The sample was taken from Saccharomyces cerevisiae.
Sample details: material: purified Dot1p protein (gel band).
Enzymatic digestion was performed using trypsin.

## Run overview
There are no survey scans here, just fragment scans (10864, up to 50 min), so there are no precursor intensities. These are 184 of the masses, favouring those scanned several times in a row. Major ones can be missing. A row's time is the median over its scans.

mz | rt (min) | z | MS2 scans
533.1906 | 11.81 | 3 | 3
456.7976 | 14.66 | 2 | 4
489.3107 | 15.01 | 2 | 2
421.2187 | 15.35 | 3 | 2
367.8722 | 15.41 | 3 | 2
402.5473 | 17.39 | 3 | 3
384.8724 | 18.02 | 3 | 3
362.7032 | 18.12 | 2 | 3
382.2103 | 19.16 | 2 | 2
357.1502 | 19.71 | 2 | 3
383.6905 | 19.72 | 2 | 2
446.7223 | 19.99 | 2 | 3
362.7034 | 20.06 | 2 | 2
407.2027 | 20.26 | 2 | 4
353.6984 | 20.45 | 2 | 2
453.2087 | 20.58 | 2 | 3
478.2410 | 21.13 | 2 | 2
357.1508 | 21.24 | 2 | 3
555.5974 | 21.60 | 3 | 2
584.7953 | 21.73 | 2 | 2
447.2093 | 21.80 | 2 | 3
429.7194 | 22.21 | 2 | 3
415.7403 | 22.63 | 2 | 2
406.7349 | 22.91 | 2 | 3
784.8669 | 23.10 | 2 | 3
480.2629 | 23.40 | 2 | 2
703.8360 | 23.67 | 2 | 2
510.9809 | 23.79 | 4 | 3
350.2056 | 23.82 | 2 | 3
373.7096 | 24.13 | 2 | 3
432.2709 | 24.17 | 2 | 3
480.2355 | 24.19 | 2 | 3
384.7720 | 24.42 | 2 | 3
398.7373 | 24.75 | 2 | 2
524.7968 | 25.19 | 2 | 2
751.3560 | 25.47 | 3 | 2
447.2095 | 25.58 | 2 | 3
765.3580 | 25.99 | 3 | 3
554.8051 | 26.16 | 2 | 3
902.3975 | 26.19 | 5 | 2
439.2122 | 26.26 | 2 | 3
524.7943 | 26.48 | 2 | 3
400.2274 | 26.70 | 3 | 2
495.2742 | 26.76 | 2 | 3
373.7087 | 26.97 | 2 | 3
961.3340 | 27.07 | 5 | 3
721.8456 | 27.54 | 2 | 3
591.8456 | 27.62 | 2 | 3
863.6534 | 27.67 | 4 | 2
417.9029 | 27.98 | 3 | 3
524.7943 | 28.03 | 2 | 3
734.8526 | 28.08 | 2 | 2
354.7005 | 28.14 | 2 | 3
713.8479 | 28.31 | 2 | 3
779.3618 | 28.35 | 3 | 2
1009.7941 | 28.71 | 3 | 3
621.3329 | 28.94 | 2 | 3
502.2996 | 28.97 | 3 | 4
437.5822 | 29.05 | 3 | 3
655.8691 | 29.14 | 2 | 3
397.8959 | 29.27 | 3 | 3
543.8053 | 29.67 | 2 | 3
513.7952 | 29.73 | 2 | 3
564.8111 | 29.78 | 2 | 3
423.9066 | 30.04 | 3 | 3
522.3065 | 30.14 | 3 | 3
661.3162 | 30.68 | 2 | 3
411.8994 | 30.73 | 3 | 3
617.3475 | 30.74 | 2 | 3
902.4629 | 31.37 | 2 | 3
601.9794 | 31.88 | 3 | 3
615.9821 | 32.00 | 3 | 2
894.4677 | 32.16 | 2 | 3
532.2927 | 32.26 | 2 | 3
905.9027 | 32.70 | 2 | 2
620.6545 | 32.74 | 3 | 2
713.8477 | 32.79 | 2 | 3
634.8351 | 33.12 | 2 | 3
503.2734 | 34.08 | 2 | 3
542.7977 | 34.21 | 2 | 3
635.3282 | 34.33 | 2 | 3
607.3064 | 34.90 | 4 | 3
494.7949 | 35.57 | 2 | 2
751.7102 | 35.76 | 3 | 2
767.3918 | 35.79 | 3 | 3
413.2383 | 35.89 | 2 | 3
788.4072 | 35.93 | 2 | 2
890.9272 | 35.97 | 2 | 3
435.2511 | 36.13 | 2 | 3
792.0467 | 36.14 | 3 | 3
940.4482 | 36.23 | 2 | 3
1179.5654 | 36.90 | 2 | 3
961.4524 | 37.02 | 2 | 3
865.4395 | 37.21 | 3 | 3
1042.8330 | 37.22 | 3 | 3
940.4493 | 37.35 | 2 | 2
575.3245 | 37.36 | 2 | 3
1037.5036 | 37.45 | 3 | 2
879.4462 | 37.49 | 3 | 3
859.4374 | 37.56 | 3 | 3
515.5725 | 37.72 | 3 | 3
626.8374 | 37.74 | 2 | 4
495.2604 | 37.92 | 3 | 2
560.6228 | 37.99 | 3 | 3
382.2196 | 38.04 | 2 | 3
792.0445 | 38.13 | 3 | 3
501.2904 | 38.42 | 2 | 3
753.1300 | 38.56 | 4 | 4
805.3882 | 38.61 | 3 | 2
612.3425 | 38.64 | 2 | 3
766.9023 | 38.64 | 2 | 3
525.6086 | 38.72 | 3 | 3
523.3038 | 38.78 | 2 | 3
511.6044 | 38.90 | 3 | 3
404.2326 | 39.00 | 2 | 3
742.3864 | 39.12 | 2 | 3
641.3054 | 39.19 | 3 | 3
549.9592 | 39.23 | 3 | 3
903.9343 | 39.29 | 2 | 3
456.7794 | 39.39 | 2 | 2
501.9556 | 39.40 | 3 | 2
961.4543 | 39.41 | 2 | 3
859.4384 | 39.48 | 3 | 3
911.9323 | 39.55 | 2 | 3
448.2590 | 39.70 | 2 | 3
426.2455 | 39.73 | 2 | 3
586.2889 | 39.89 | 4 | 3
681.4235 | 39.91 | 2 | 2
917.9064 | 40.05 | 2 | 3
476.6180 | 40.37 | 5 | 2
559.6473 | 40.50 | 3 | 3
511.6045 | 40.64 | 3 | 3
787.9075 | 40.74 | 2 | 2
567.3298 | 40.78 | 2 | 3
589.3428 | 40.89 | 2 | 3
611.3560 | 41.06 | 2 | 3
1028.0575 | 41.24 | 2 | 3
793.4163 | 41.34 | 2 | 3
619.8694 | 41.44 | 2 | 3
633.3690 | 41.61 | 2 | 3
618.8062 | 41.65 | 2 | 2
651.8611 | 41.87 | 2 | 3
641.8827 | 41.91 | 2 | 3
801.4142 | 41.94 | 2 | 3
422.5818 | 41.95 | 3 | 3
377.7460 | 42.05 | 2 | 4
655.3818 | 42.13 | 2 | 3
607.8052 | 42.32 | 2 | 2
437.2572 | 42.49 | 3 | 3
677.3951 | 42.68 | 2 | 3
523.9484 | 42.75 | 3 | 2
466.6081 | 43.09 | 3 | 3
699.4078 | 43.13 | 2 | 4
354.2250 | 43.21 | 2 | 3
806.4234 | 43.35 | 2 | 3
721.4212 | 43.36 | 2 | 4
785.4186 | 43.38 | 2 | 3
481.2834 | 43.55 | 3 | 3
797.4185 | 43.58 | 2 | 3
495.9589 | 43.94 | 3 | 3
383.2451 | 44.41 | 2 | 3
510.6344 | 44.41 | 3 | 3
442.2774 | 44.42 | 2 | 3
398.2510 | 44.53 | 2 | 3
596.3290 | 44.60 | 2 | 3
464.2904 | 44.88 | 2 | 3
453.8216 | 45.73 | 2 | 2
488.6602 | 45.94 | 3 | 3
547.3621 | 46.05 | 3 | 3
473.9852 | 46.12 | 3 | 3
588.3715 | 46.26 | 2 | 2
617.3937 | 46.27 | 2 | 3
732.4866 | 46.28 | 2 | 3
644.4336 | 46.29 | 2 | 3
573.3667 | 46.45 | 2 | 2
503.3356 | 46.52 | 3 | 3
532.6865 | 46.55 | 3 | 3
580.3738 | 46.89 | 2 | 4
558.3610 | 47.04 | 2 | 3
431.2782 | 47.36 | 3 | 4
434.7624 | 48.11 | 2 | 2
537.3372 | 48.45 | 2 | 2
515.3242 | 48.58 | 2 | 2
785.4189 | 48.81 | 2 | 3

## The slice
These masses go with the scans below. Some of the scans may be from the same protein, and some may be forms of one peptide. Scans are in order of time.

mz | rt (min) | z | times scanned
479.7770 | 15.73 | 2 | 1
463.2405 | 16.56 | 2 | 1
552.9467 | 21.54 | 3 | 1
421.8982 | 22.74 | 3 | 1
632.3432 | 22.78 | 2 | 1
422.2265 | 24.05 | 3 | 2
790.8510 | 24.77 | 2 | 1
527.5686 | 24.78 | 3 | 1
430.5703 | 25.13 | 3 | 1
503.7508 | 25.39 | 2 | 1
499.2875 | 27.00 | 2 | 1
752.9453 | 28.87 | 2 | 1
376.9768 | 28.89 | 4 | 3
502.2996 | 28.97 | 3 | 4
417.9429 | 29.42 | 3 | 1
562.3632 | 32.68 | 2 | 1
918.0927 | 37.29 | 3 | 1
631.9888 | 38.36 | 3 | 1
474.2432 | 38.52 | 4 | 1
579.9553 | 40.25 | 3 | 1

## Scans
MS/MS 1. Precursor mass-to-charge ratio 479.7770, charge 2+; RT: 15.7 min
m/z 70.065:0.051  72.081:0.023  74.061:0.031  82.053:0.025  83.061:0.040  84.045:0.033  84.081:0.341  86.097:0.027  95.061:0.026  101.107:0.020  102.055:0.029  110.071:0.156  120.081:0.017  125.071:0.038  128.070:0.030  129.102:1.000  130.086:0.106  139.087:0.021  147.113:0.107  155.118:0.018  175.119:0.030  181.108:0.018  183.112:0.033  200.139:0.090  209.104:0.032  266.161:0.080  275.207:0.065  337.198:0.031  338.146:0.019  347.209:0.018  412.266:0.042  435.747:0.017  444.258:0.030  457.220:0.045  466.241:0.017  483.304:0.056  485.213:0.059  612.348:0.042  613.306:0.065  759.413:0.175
Ions assigned: {"y1-H2O": 129.102, "imm. K-NH3": 84.081, "y6": 759.413, "imm. H": 110.071, "y1": 147.113, "y1-NH3": 130.086, "b2": 200.139, "y2": 275.207, "internal FEAH": 485.213, "y4": 483.304, "y3": 412.266, "y5": 612.348, "b2-NH3": 183.112, "imm. E-H2O": 84.045, "internal AHK": 337.198, "y7^2": 444.258, "imm. E": 102.055, "imm. K": 101.107, "internal EAH": 338.146, "b3": 347.209, "y7-NH3^2": 435.747, "imm. F": 120.081, "internal EAHK": 466.241}
Best candidate: AKFEAHKK (99%)

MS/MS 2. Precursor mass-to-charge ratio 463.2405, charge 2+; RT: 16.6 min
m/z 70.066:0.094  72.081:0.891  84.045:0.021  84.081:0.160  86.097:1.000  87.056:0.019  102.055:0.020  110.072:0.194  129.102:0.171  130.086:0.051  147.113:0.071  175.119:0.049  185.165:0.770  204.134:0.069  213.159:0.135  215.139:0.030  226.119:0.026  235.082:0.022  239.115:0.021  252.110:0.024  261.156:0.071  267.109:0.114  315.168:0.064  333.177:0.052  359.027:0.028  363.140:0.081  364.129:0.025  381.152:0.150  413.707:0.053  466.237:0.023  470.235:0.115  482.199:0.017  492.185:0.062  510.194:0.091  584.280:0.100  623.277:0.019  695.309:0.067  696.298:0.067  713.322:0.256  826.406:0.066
Ions assigned: {"imm. L/I": 86.097, "imm. V": 72.081, "a2": 185.165, "y6": 713.322, "imm. H": 110.072, "y1-H2O": 129.102, "imm. K-NH3": 84.081, "internal ENH": 381.152, "b2": 213.159, "y4": 470.235, "internal HE": 267.109, "y5": 584.280, "internal ENHE": 510.194, "internal ENH-H2O": 363.140, "y1": 147.113, "y2": 204.134, "y6-NH3": 696.298, "y6-H2O": 695.309, "y7": 826.406, "y3-H2O": 315.168, "y7^2": 413.707, "y3": 333.177, "y1-NH3": 130.086, "internal NH": 252.110, "imm. E-H2O": 84.045, "internal HE-CO": 239.115, "imm. E": 102.055, "imm. N": 87.056}
Best candidate: VIENHEGK (99%)

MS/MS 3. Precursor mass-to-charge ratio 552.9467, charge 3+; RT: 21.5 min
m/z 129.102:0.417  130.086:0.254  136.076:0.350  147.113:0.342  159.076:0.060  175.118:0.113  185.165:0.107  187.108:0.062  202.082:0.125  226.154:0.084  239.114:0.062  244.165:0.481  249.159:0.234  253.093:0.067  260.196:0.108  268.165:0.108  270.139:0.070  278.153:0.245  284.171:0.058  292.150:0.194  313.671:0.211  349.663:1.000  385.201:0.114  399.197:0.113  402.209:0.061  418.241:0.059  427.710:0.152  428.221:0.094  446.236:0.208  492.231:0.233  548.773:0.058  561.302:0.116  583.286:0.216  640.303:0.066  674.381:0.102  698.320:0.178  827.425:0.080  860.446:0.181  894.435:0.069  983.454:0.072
Ions assigned: {"b6^2": 349.663, "y1-H2O": 129.102, "y1": 147.113, "y1-NH3": 130.086, "b9^2": 492.231, "b5": 583.286, "b4": 446.236, "b5^2": 292.150, "y8": 860.446, "b6": 698.320, "b8^2": 427.710, "internal SN": 202.082, "y5": 561.302, "b7^2": 399.197, "y6": 674.381, "b4-H2O": 428.221, "b9": 983.454, "internal HD": 253.093, "b12-H2O^2": 640.303, "internal TH": 239.114, "a4": 418.241, "b10^2": 548.773}
Best candidate: RSTTHDVGEISNNVK (99%)

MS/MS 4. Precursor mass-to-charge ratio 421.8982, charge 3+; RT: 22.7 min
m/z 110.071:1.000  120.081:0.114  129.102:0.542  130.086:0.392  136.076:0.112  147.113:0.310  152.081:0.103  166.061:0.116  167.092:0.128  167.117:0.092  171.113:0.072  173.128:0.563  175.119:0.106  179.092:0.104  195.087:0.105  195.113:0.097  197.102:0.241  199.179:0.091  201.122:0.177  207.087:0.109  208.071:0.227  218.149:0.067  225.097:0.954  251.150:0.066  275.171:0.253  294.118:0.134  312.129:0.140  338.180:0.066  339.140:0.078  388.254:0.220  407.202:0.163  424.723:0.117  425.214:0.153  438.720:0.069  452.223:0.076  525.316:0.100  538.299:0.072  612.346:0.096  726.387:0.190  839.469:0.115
Ions assigned: {"imm. H": 110.071, "b2": 225.097, "y1-H2O": 129.102, "y1-NH3": 130.086, "y1": 147.113, "y3": 275.171, "a2": 197.102, "y4": 388.254, "y7": 726.387, "y2-NH3": 201.122, "b4-H2O": 407.202, "b4": 425.214, "b3": 312.129, "b3-H2O": 294.118, "y8": 839.469, "b2-H2O": 207.087, "y5": 525.316, "y6": 612.346, "internal NSH": 339.140, "internal INSH": 452.223, "b5": 538.299, "internal IG": 171.113, "b8^2": 438.720, "y2": 218.149, "internal HI": 251.150, "internal HSL": 338.180}
Best candidate: SHSLINSHIGAK (99%)

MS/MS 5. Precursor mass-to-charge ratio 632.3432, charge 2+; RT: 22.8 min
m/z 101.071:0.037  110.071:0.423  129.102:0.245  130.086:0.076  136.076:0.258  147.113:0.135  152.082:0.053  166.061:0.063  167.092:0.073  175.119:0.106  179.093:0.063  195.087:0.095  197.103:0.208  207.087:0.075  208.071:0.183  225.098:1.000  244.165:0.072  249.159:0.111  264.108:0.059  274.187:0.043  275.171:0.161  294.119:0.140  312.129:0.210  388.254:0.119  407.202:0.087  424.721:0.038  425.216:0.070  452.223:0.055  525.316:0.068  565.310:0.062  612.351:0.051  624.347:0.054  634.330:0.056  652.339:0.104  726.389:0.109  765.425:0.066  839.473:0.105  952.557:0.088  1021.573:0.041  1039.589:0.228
Same neutral mass as scan 4, at another charge and at about the same time. Shared peaks include scan 4's b4, y1, y3, y4, y5, y6, y7 and y8.
Ions assigned: {"b2": 225.098, "imm. H": 110.071, "y1-H2O": 129.102, "y10": 1039.589, "b3": 312.129, "a2": 197.103, "y3": 275.171, "b3-H2O": 294.119, "y1": 147.113, "y4": 388.254, "y7": 726.389, "y8": 839.473, "b6": 652.339, "y9": 952.557, "b4-H2O": 407.202, "y1-NH3": 130.086, "b2-H2O": 207.087, "b4": 425.216, "y5": 525.316, "b6-H2O": 634.330, "internal INSH": 452.223, "a6": 624.347, "y6": 612.351, "y10-H2O": 1021.573}
Best candidate: SHSLINSHIGAK (99%)

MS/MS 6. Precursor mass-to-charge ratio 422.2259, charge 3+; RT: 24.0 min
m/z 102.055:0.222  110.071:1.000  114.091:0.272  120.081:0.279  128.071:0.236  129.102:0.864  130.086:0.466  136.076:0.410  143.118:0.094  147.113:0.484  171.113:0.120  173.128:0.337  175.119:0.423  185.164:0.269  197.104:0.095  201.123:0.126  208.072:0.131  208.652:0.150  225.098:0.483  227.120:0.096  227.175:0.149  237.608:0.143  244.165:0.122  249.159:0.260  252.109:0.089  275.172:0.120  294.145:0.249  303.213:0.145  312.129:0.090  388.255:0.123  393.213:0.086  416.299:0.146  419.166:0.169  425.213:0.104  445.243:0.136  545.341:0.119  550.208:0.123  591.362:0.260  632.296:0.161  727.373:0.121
Against scan 4, this peptide measures about 0.98 Da heavier. The peaks in common include that scan's b2, b3, b4, y1, y3 and y4. Moved by the same mass: that scan's y7 to 727.373.
Ions assigned: {"imm. H": 110.071, "y1-H2O": 129.102, "y1": 147.113, "b2": 225.098, "y1-NH3": 130.086, "y2-NH3": 201.123, "y4": 388.255, "y7": 727.373, "y3": 275.172, "b4": 425.213, "a2": 197.104, "b3": 312.129, "y11^3": 393.213}
Best candidate: SHSLIN(+0.98)SHIGAK (95%)

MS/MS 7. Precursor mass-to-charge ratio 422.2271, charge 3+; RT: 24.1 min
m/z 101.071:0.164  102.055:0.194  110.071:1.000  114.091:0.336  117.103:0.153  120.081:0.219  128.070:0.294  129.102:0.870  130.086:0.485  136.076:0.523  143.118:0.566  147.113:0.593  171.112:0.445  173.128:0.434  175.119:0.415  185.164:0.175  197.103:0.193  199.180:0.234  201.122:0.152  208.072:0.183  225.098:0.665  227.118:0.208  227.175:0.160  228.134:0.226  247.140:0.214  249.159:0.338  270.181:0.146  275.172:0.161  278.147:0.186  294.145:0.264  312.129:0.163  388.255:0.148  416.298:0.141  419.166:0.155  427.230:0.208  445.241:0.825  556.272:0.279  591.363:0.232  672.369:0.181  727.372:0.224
The same precursor as scan 6 and at about the same time. Recurring here: scan 6's b2, b3, y1, y3, y4 and y7.
Ions assigned: {"imm. H": 110.071, "y1-H2O": 129.102, "b2": 225.098, "y1": 147.113, "y1-NH3": 130.086, "y7": 727.372, "a2": 197.103, "b3": 312.129, "y3": 275.172, "y2-NH3": 201.122, "y4": 388.255}
Best candidate: SHSLIN(+0.98)SHIGAK (95%)

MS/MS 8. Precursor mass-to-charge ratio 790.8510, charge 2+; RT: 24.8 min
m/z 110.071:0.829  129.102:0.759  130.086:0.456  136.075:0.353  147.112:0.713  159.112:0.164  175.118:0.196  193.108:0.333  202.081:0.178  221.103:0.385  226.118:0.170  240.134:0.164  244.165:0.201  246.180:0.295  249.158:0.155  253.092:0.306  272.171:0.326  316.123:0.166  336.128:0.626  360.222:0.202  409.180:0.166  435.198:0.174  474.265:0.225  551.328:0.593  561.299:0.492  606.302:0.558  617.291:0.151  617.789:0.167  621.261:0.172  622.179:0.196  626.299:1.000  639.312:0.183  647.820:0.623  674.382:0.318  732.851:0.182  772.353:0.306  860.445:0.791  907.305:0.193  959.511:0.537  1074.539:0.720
Compared with scan 3, the neutral mass is about 76.13 Da lighter. The peaks in common include that scan's y1, y5, y6 and y8. Moved by the same mass: scan 3's b6 to 622.179 (b5 here).
Ions assigned: {"imm. H": 110.071, "y8": 860.445, "y1-H2O": 129.102, "y10": 1074.539, "y1": 147.112, "y12-H3PO4^2": 647.820, "y11^2": 606.302, "y9": 959.511, "y5": 561.299, "y1-NH3": 130.086, "y6": 674.382, "internal HD": 253.092, "y2": 246.180, "y4": 474.265, "y3": 360.222, "b5": 622.179, "internal SN": 202.081, "internal SNN": 316.123, "b4-H3PO4": 409.180}
Best candidate: STT(+79.97)HDVGEISNNVK (80%); or ST(+79.97)THDVGEISNNVK (10%); or S(+79.97)TTHDVGEISNNVK (5%)

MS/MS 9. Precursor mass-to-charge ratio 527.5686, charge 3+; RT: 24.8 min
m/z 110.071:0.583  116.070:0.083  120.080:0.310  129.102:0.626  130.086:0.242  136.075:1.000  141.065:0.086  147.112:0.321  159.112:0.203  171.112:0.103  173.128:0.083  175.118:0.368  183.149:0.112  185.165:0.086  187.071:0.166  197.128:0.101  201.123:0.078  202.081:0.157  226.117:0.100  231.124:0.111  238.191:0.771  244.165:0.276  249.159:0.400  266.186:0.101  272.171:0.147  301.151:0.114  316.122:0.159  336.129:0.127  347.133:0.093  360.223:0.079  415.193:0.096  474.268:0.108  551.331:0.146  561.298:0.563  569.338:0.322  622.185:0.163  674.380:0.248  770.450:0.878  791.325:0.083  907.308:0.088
Ions assigned: {"y1-H2O": 129.102, "imm. H": 110.071, "y5": 561.298, "y1": 147.112, "y6": 674.380, "y1-NH3": 130.086, "b5": 622.185, "internal SNN": 316.122, "y4": 474.268, "internal SNNV": 415.193, "b8": 907.308, "y3": 360.223}
Best candidate: STT(+79.97)HDVGEISNNVK (30%); or ST(+79.97)THDVGEISNNVK (30%); or S(+79.97)TTHDVGEISNNVK (25%)

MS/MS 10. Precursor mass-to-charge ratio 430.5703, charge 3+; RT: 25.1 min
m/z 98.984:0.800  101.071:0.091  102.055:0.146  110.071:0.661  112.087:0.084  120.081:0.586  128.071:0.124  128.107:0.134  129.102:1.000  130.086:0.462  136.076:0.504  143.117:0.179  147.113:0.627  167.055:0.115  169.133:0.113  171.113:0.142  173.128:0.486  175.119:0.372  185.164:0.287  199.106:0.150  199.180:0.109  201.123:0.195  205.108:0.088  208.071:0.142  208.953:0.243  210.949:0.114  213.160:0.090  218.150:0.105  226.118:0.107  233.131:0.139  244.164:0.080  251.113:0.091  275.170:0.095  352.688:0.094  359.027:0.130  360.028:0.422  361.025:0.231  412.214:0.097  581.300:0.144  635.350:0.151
Ions assigned: no ion series assigned
Best candidate: not identified

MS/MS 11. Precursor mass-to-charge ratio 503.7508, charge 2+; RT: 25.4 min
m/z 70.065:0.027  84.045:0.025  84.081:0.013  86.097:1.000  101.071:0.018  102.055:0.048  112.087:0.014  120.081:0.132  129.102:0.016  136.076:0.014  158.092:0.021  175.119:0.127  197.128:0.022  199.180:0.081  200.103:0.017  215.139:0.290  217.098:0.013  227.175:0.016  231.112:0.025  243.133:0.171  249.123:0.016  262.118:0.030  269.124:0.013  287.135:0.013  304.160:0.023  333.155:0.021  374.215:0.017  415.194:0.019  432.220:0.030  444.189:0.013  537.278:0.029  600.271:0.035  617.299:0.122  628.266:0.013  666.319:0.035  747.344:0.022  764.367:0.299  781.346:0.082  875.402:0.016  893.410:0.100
Ions assigned: {"imm. L/I": 86.097, "y6": 764.367, "a2": 215.139, "b2": 243.133, "imm. F": 120.081, "y1": 175.119, "y5": 617.299, "y7": 893.410, "imm. E": 102.055, "y5-NH3": 600.271, "y3": 432.220, "internal FN": 262.118, "imm. E-H2O": 84.045, "y2": 304.160, "y6-NH3": 747.344, "internal FNA": 333.155, "y1-NH3": 158.092, "y3-NH3": 415.194, "imm. Q": 101.071, "internal AQ": 200.103, "y7-H2O": 875.402, "imm. R-NH3": 112.087, "y2-NH3": 287.135}
Best candidate: IEFNAQER (99%)

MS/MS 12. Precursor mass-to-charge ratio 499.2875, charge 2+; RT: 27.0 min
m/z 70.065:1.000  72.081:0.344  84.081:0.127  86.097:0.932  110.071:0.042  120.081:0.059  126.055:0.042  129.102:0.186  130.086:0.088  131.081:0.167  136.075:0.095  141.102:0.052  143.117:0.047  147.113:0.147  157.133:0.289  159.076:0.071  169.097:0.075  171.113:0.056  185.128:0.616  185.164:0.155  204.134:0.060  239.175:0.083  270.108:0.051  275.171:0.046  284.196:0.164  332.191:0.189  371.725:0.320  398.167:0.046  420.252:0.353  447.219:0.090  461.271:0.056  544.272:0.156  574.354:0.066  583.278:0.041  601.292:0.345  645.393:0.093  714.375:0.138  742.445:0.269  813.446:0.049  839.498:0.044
Ions assigned: {"imm. P": 70.065, "imm. L/I": 86.097, "internal AI": 185.128, "y8^2": 420.252, "y7^2": 371.725, "internal AI-CO": 157.133, "y7": 742.445, "y1-H2O": 129.102, "a2": 131.081, "y1": 147.113, "imm. K-NH3": 84.081, "y6": 645.393, "y1-NH3": 130.086, "internal AP": 169.097, "b2": 159.076, "y5": 574.354, "y4": 461.271, "internal AP-CO": 141.102, "y8": 839.498}
Best candidate: SAPPAISNLK (99%)

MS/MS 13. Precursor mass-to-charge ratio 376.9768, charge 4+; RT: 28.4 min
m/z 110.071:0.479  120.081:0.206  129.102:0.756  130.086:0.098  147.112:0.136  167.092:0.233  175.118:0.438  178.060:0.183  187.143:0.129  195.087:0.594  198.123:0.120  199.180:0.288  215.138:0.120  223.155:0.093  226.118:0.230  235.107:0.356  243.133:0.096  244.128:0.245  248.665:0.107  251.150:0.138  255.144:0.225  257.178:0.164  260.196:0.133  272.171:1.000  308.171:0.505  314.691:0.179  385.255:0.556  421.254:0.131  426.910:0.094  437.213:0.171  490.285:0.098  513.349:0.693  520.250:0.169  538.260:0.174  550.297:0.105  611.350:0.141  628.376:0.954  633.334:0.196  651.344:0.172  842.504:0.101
Ions assigned: {"y2": 272.171, "y5": 628.376, "y4": 513.349, "internal GH": 195.087, "y3": 385.255, "internal IGH": 308.171, "imm. H": 110.071, "y1": 175.118, "a2": 199.180, "internal DK": 244.128, "internal GH-CO": 167.092, "y2-NH3": 255.144, "y5^2": 314.691, "internal GHLE": 437.213, "y4^2": 257.178, "y10^2": 611.350, "internal HL": 251.150, "b4": 421.254, "internal TI-CO": 187.143, "internal TI": 215.138, "y4-NH3^2": 248.665, "y7": 842.504, "internal LE": 243.133, "y11^3": 426.910, "internal HL-CO": 223.155}
Best candidate: IIGHLETIDKIPR (75%); or something unlisted (25%)

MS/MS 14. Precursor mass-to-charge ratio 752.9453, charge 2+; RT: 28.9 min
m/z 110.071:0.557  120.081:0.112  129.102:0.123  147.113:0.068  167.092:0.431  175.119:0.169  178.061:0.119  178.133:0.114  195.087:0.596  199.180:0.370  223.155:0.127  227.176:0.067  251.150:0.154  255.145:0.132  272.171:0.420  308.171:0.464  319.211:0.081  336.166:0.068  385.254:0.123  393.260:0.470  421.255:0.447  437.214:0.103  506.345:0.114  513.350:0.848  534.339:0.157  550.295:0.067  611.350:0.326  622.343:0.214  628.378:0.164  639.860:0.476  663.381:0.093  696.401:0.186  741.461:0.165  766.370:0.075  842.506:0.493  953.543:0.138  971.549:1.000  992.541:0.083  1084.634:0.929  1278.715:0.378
Ions assigned: {"y8": 971.549, "y9": 1084.634, "y4": 513.350, "internal GH": 195.087, "imm. H": 110.071, "y7": 842.506, "y11^2": 639.860, "a4": 393.260, "internal IGH": 308.171, "b4": 421.255, "internal GH-CO": 167.092, "y2": 272.171, "y11": 1278.715, "a2": 199.180, "y10^2": 611.350, "y12^2": 696.401, "y1": 175.119, "y6": 741.461, "y5": 628.378, "b5": 534.339, "internal HL": 251.150, "y8-H2O": 953.543, "y2-NH3": 255.145, "internal HL-CO": 223.155, "y3": 385.254, "a5": 506.345, "internal GHLE": 437.214, "b6": 663.381, "b9": 992.541, "b2": 227.176}
Best candidate: IIGHLETIDKIPR (75%); or something unlisted (25%)

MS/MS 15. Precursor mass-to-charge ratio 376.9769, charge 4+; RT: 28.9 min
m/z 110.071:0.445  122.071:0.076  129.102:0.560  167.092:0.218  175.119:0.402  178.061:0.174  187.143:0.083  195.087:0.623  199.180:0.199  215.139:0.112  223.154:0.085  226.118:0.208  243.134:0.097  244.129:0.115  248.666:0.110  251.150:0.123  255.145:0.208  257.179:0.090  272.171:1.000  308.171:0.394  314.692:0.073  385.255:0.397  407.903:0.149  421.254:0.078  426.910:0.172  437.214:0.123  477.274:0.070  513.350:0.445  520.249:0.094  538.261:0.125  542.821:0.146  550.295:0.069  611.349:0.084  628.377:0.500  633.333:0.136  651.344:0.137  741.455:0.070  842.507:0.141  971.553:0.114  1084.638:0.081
Ions assigned: {"y2": 272.171, "internal GH": 195.087, "y5": 628.377, "imm. H": 110.071, "y4": 513.350, "y1": 175.119, "y3": 385.255, "internal IGH": 308.171, "internal GH-CO": 167.092, "y2-NH3": 255.145, "a2": 199.180, "y11^3": 426.910, "y10^3": 407.903, "y9^2": 542.821, "y7": 842.507, "internal GHLE": 437.214, "internal HL": 251.150, "internal DK": 244.129, "y8": 971.553, "internal TI": 215.139, "y4-NH3^2": 248.666, "internal LE": 243.134, "y4^2": 257.179, "internal HL-CO": 223.154, "y10^2": 611.349, "internal TI-CO": 187.143, "y9": 1084.638, "b4": 421.254, "y5^2": 314.692, "y8-H2O^2": 477.274, "y6": 741.455}
Best candidate: IIGHLETIDKIPR (75%); or something unlisted (25%)

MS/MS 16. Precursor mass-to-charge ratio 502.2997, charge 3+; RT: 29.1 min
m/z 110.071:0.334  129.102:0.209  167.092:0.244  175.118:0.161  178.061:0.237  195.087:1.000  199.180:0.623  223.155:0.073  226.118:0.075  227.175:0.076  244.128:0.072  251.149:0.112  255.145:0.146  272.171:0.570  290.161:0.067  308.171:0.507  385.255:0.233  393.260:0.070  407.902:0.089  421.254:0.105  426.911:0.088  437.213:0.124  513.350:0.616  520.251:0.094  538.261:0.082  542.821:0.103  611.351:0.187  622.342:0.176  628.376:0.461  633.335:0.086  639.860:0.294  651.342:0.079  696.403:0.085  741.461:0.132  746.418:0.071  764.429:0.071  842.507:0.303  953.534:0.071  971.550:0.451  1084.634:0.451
Ions assigned: {"internal GH": 195.087, "a2": 199.180, "y4": 513.350, "y2": 272.171, "internal IGH": 308.171, "y5": 628.376, "y8": 971.550, "y9": 1084.634, "imm. H": 110.071, "y7": 842.507, "y11^2": 639.860, "internal GH-CO": 167.092, "y3": 385.255, "y10^2": 611.351, "y1": 175.118, "y2-NH3": 255.145, "y6": 741.461, "internal GHLE": 437.213, "internal HL": 251.149, "b4": 421.254, "y9^2": 542.821, "y10^3": 407.902, "y11^3": 426.911, "y12^2": 696.403, "b2": 227.175, "internal HL-CO": 223.155, "internal DK": 244.128, "b7-H2O": 746.418, "b7": 764.429, "y8-H2O": 953.534, "a4": 393.260}
Best candidate: IIGHLETIDKIPR (75%); or something unlisted (25%)

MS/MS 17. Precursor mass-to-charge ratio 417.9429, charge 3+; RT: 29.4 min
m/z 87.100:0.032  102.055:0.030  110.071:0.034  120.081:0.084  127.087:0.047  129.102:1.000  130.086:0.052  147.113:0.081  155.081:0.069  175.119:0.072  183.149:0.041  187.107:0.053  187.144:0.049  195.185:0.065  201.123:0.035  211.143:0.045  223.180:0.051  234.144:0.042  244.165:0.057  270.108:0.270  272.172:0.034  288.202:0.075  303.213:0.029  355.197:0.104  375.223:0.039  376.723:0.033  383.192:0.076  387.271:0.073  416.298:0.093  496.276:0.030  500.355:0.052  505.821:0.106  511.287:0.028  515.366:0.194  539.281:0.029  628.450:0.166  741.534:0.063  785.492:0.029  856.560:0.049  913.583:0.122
Ions assigned: {"y1-H2O": 129.102, "internal PGD": 270.108, "y4": 515.366, "y5": 628.450, "y8": 913.583, "y9^2": 505.821, "y3": 416.298, "y1": 147.113, "internal PGDI": 383.192, "y6": 741.534, "y1-NH3": 130.086, "y7": 856.560, "internal PGDIL": 496.276, "y2": 303.213, "b5": 511.287}
Best candidate: IKPGDILVIRK (99%)

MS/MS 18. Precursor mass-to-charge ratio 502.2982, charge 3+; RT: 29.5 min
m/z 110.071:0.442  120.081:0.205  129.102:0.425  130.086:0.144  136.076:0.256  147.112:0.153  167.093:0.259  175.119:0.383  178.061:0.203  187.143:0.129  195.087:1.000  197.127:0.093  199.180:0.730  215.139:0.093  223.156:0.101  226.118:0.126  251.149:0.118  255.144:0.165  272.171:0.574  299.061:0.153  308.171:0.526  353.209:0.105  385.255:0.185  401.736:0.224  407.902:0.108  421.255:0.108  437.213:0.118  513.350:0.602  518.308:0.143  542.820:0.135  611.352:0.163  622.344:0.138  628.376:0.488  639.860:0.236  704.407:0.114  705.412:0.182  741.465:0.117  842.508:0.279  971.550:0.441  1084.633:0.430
Ions assigned: {"internal GH": 195.087, "a2": 199.180, "y4": 513.350, "y2": 272.171, "internal IGH": 308.171, "y5": 628.376, "imm. H": 110.071, "y8": 971.550, "y9": 1084.633, "y1": 175.119, "y7": 842.508, "internal GH-CO": 167.093, "y11^2": 639.860, "y3": 385.255, "y2-NH3": 255.144, "y10^2": 611.352, "y9^2": 542.820, "internal TI-CO": 187.143, "internal HL": 251.149, "internal GHLE": 437.213, "y6": 741.465, "b4": 421.255, "y10^3": 407.902, "internal HL-CO": 223.156, "internal TI": 215.139, "internal TI-H2O": 197.127}
Best candidate: IIGHLETIDKIPR (75%); or something unlisted (25%)

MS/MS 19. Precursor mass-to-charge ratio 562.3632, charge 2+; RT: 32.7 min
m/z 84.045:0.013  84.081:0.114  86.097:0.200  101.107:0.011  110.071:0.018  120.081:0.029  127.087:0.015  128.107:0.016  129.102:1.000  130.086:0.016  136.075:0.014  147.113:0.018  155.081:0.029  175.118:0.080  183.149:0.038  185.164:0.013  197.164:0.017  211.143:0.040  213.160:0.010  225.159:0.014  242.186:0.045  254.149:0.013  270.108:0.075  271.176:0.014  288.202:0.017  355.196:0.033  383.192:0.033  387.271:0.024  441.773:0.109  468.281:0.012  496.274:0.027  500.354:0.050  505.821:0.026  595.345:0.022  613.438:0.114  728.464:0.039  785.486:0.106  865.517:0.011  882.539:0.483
Compared with scan 17, the neutral mass is about 128.10 Da lighter. Shifted by that mass: scan 17's y2 to 175.118 (y1 here), y3 to 288.202 (y2 here), y4 to 387.271 (y3 here), y5 to 500.354 (y4 here), y6 to 613.438 (y5 here).
Ions assigned: {"y8": 882.539, "imm. L/I": 86.097, "y5": 613.438, "imm. K-NH3": 84.081, "y8^2": 441.773, "y7": 785.486, "y1": 175.118, "internal PGD": 270.108, "y4": 500.354, "b2": 242.186, "y6": 728.464, "internal PGDI": 383.192, "internal PG": 155.081, "internal PGDIL": 496.274, "y9^2": 505.821, "y3": 387.271, "internal PGDILV": 595.345, "y2": 288.202, "internal PG-CO": 127.087, "y2-NH3": 271.176, "b2-NH3": 225.159, "internal LV-CO": 185.164, "y8-NH3": 865.517, "imm. K": 101.107, "internal LV": 213.160}
Best candidate: IKPGDILVIR (99%)

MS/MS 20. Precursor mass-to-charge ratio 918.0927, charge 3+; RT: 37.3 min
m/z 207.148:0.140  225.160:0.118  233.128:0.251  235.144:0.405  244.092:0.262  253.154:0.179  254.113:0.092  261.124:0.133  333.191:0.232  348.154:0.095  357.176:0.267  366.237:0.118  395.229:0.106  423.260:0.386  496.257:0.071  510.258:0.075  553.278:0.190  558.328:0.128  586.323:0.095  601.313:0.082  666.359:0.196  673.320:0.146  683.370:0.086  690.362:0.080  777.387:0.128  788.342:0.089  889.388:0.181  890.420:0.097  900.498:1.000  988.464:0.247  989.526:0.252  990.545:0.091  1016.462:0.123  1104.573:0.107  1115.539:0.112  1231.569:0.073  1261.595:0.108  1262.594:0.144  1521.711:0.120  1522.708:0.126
Ions assigned: {"b3": 357.176, "b2": 244.092, "y8": 988.464, "y7": 889.388, "y5": 673.320, "y11 isotope": 1262.594, "y13 isotope": 1522.708, "y13": 1521.711, "y11": 1261.595, "y3": 395.229, "internal PYS": 348.154, "y6": 788.342, "b6": 683.370, "y4": 510.258, "b12": 1231.569}
Best candidate: NEIINVGM(+15.99)DSAAPYSSVVTDYDFTK (90%)

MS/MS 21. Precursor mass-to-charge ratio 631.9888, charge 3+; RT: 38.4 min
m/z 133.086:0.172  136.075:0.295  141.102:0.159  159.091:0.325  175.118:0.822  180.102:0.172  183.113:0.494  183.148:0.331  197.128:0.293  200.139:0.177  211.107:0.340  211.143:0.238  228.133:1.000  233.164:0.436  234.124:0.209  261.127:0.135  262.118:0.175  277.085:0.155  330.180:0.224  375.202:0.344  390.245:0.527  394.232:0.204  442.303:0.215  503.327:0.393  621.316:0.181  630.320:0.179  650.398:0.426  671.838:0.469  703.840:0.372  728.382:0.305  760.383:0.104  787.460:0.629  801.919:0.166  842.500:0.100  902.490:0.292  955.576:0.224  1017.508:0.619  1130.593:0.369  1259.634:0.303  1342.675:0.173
Ions assigned: {"b2": 228.133, "y1": 175.118, "y6": 787.460, "y8": 1017.508, "y3": 390.245, "y11-CH4SO^2": 671.838, "y5": 650.398, "y4": 503.327, "y11^2": 703.840, "y9": 1130.593, "b3": 375.202, "b2-NH3": 211.107, "y12-CH4SO^2": 728.382, "y10": 1259.634, "y7": 902.490, "internal NF-CO": 234.124, "y6^2": 394.232, "y10-H2O^2": 621.316, "y10^2": 630.320, "a2": 200.139, "internal NF": 262.118, "y11-CH4SO": 1342.675, "internal M(+15.99)E": 277.085, "internal LM(+15.99)": 261.127, "y12^2": 760.383}
Best candidate: LNFLM(+15.99)EIDDHFISKR (99%)

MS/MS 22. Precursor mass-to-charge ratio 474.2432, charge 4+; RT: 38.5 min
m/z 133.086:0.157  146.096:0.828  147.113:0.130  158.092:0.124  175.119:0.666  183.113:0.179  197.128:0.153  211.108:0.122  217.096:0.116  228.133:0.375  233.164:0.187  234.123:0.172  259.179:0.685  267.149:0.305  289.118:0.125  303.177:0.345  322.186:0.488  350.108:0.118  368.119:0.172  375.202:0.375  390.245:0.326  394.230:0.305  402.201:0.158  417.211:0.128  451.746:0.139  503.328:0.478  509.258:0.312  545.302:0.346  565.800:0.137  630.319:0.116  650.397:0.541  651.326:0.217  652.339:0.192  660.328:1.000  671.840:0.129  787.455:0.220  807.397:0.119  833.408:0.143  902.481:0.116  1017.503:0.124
The same neutral mass as scan 21, in a different charge state and at about the same time. Recurring here: that scan's y3, y4, y5, y6, y6^2, y7, y8 and y10^2.
Ions assigned: {"y1": 175.119, "y5": 650.397, "y4": 503.328, "b2": 228.133, "b3": 375.202, "y3": 390.245, "y8^2": 509.258, "y6^2": 394.230, "y6": 787.455, "internal DDH": 368.119, "y7^2": 451.746, "y9^2": 565.800, "y1-NH3": 158.092, "y8": 1017.503, "b2-NH3": 211.108, "y7": 902.481, "y10^2": 630.319}
Best candidate: LNFLM(+15.99)EIDDHFISKR (99%)

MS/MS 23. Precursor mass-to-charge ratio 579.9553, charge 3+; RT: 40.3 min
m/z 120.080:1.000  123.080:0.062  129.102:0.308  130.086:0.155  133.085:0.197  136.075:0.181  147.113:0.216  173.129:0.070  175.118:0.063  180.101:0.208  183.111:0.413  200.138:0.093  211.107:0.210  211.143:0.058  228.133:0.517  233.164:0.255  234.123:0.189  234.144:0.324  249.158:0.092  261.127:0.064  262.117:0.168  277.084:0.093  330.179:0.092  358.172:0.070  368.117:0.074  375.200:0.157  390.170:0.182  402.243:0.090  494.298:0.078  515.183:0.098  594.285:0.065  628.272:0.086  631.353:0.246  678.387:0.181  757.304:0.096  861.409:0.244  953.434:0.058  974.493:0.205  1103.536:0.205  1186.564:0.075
Against scan 22, the neutral mass is about 156.10 Da lighter. Shared peaks include that scan's b2 and b3. Shifted by that mass: scan 22's y3 to 234.144 (y2 here), y5 to 494.298 (y4 here), y6 to 631.353 (y5 here), y8 to 861.409 (y7 here).
Ions assigned: {"imm. F": 120.080, "b2": 228.133, "y2": 234.144, "y1-H2O": 129.102, "y5": 631.353, "y7": 861.409, "y1": 147.113, "b2-NH3": 211.107, "y8": 974.493, "y9": 1103.536, "internal NF-CO": 234.123, "internal LM(+15.99)E": 390.170, "internal NF": 262.117, "b3": 375.200, "y1-NH3": 130.086, "a2": 200.138, "internal M(+15.99)E": 277.084, "y4": 494.298, "y10-CH4SO": 1186.564, "internal DDH": 368.117, "b3-NH3": 358.172, "internal LM(+15.99)": 261.127}
Best candidate: LNFLM(+15.99)EIDDHFISK (99%)

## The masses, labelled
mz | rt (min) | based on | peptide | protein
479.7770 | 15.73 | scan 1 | AKFEAHKK | BBC1
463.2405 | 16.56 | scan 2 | VIENHEGK | BBC1
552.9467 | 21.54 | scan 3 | RSTTHDVGEISNNVK | BBC1
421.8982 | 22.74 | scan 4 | SHSLINSHIGAK | BBC1
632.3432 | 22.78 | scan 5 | SHSLINSHIGAK | BBC1
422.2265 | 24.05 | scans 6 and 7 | SHSLIN(+0.98)SHIGAK | BBC1
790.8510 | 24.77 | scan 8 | STT(+79.97)HDVGEISNNVK (site uncertain) | BBC1
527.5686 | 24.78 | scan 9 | STT(+79.97)HDVGEISNNVK (site uncertain) | BBC1
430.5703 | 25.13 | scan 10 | not assigned | -
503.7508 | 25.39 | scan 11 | IEFNAQER | BBC1
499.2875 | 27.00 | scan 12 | SAPPAISNLK | BBC1
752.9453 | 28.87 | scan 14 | IIGHLETIDKIPR (uncertain) | -
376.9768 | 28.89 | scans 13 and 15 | IIGHLETIDKIPR (uncertain) | -
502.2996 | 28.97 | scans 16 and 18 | IIGHLETIDKIPR (uncertain) | -
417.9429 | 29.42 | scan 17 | IKPGDILVIRK | BBC1
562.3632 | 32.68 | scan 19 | IKPGDILVIR | BBC1
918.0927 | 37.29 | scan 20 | NEIINVGM(+15.99)DSAAPYSSVVTDYDFTK | BBC1
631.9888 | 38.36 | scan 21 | LNFLM(+15.99)EIDDHFISKR | BBC1
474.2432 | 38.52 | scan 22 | LNFLM(+15.99)EIDDHFISKR | BBC1
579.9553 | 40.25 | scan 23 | LNFLM(+15.99)EIDDHFISK | BBC1

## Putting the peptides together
- Scans 1, 2, 3, 4, 5, 6, 7, 8, 9, 11, 12, 17, 19, 20, 21, 22 and 23: 12 peptides of Myosin tail region-interacting protein MTI1 (BBC1, P47068). These scans cover residues 892-914, 920-944, 1013-1024, 1070-1088, 1092-1116 and 1121-1128 of its 1157 residues.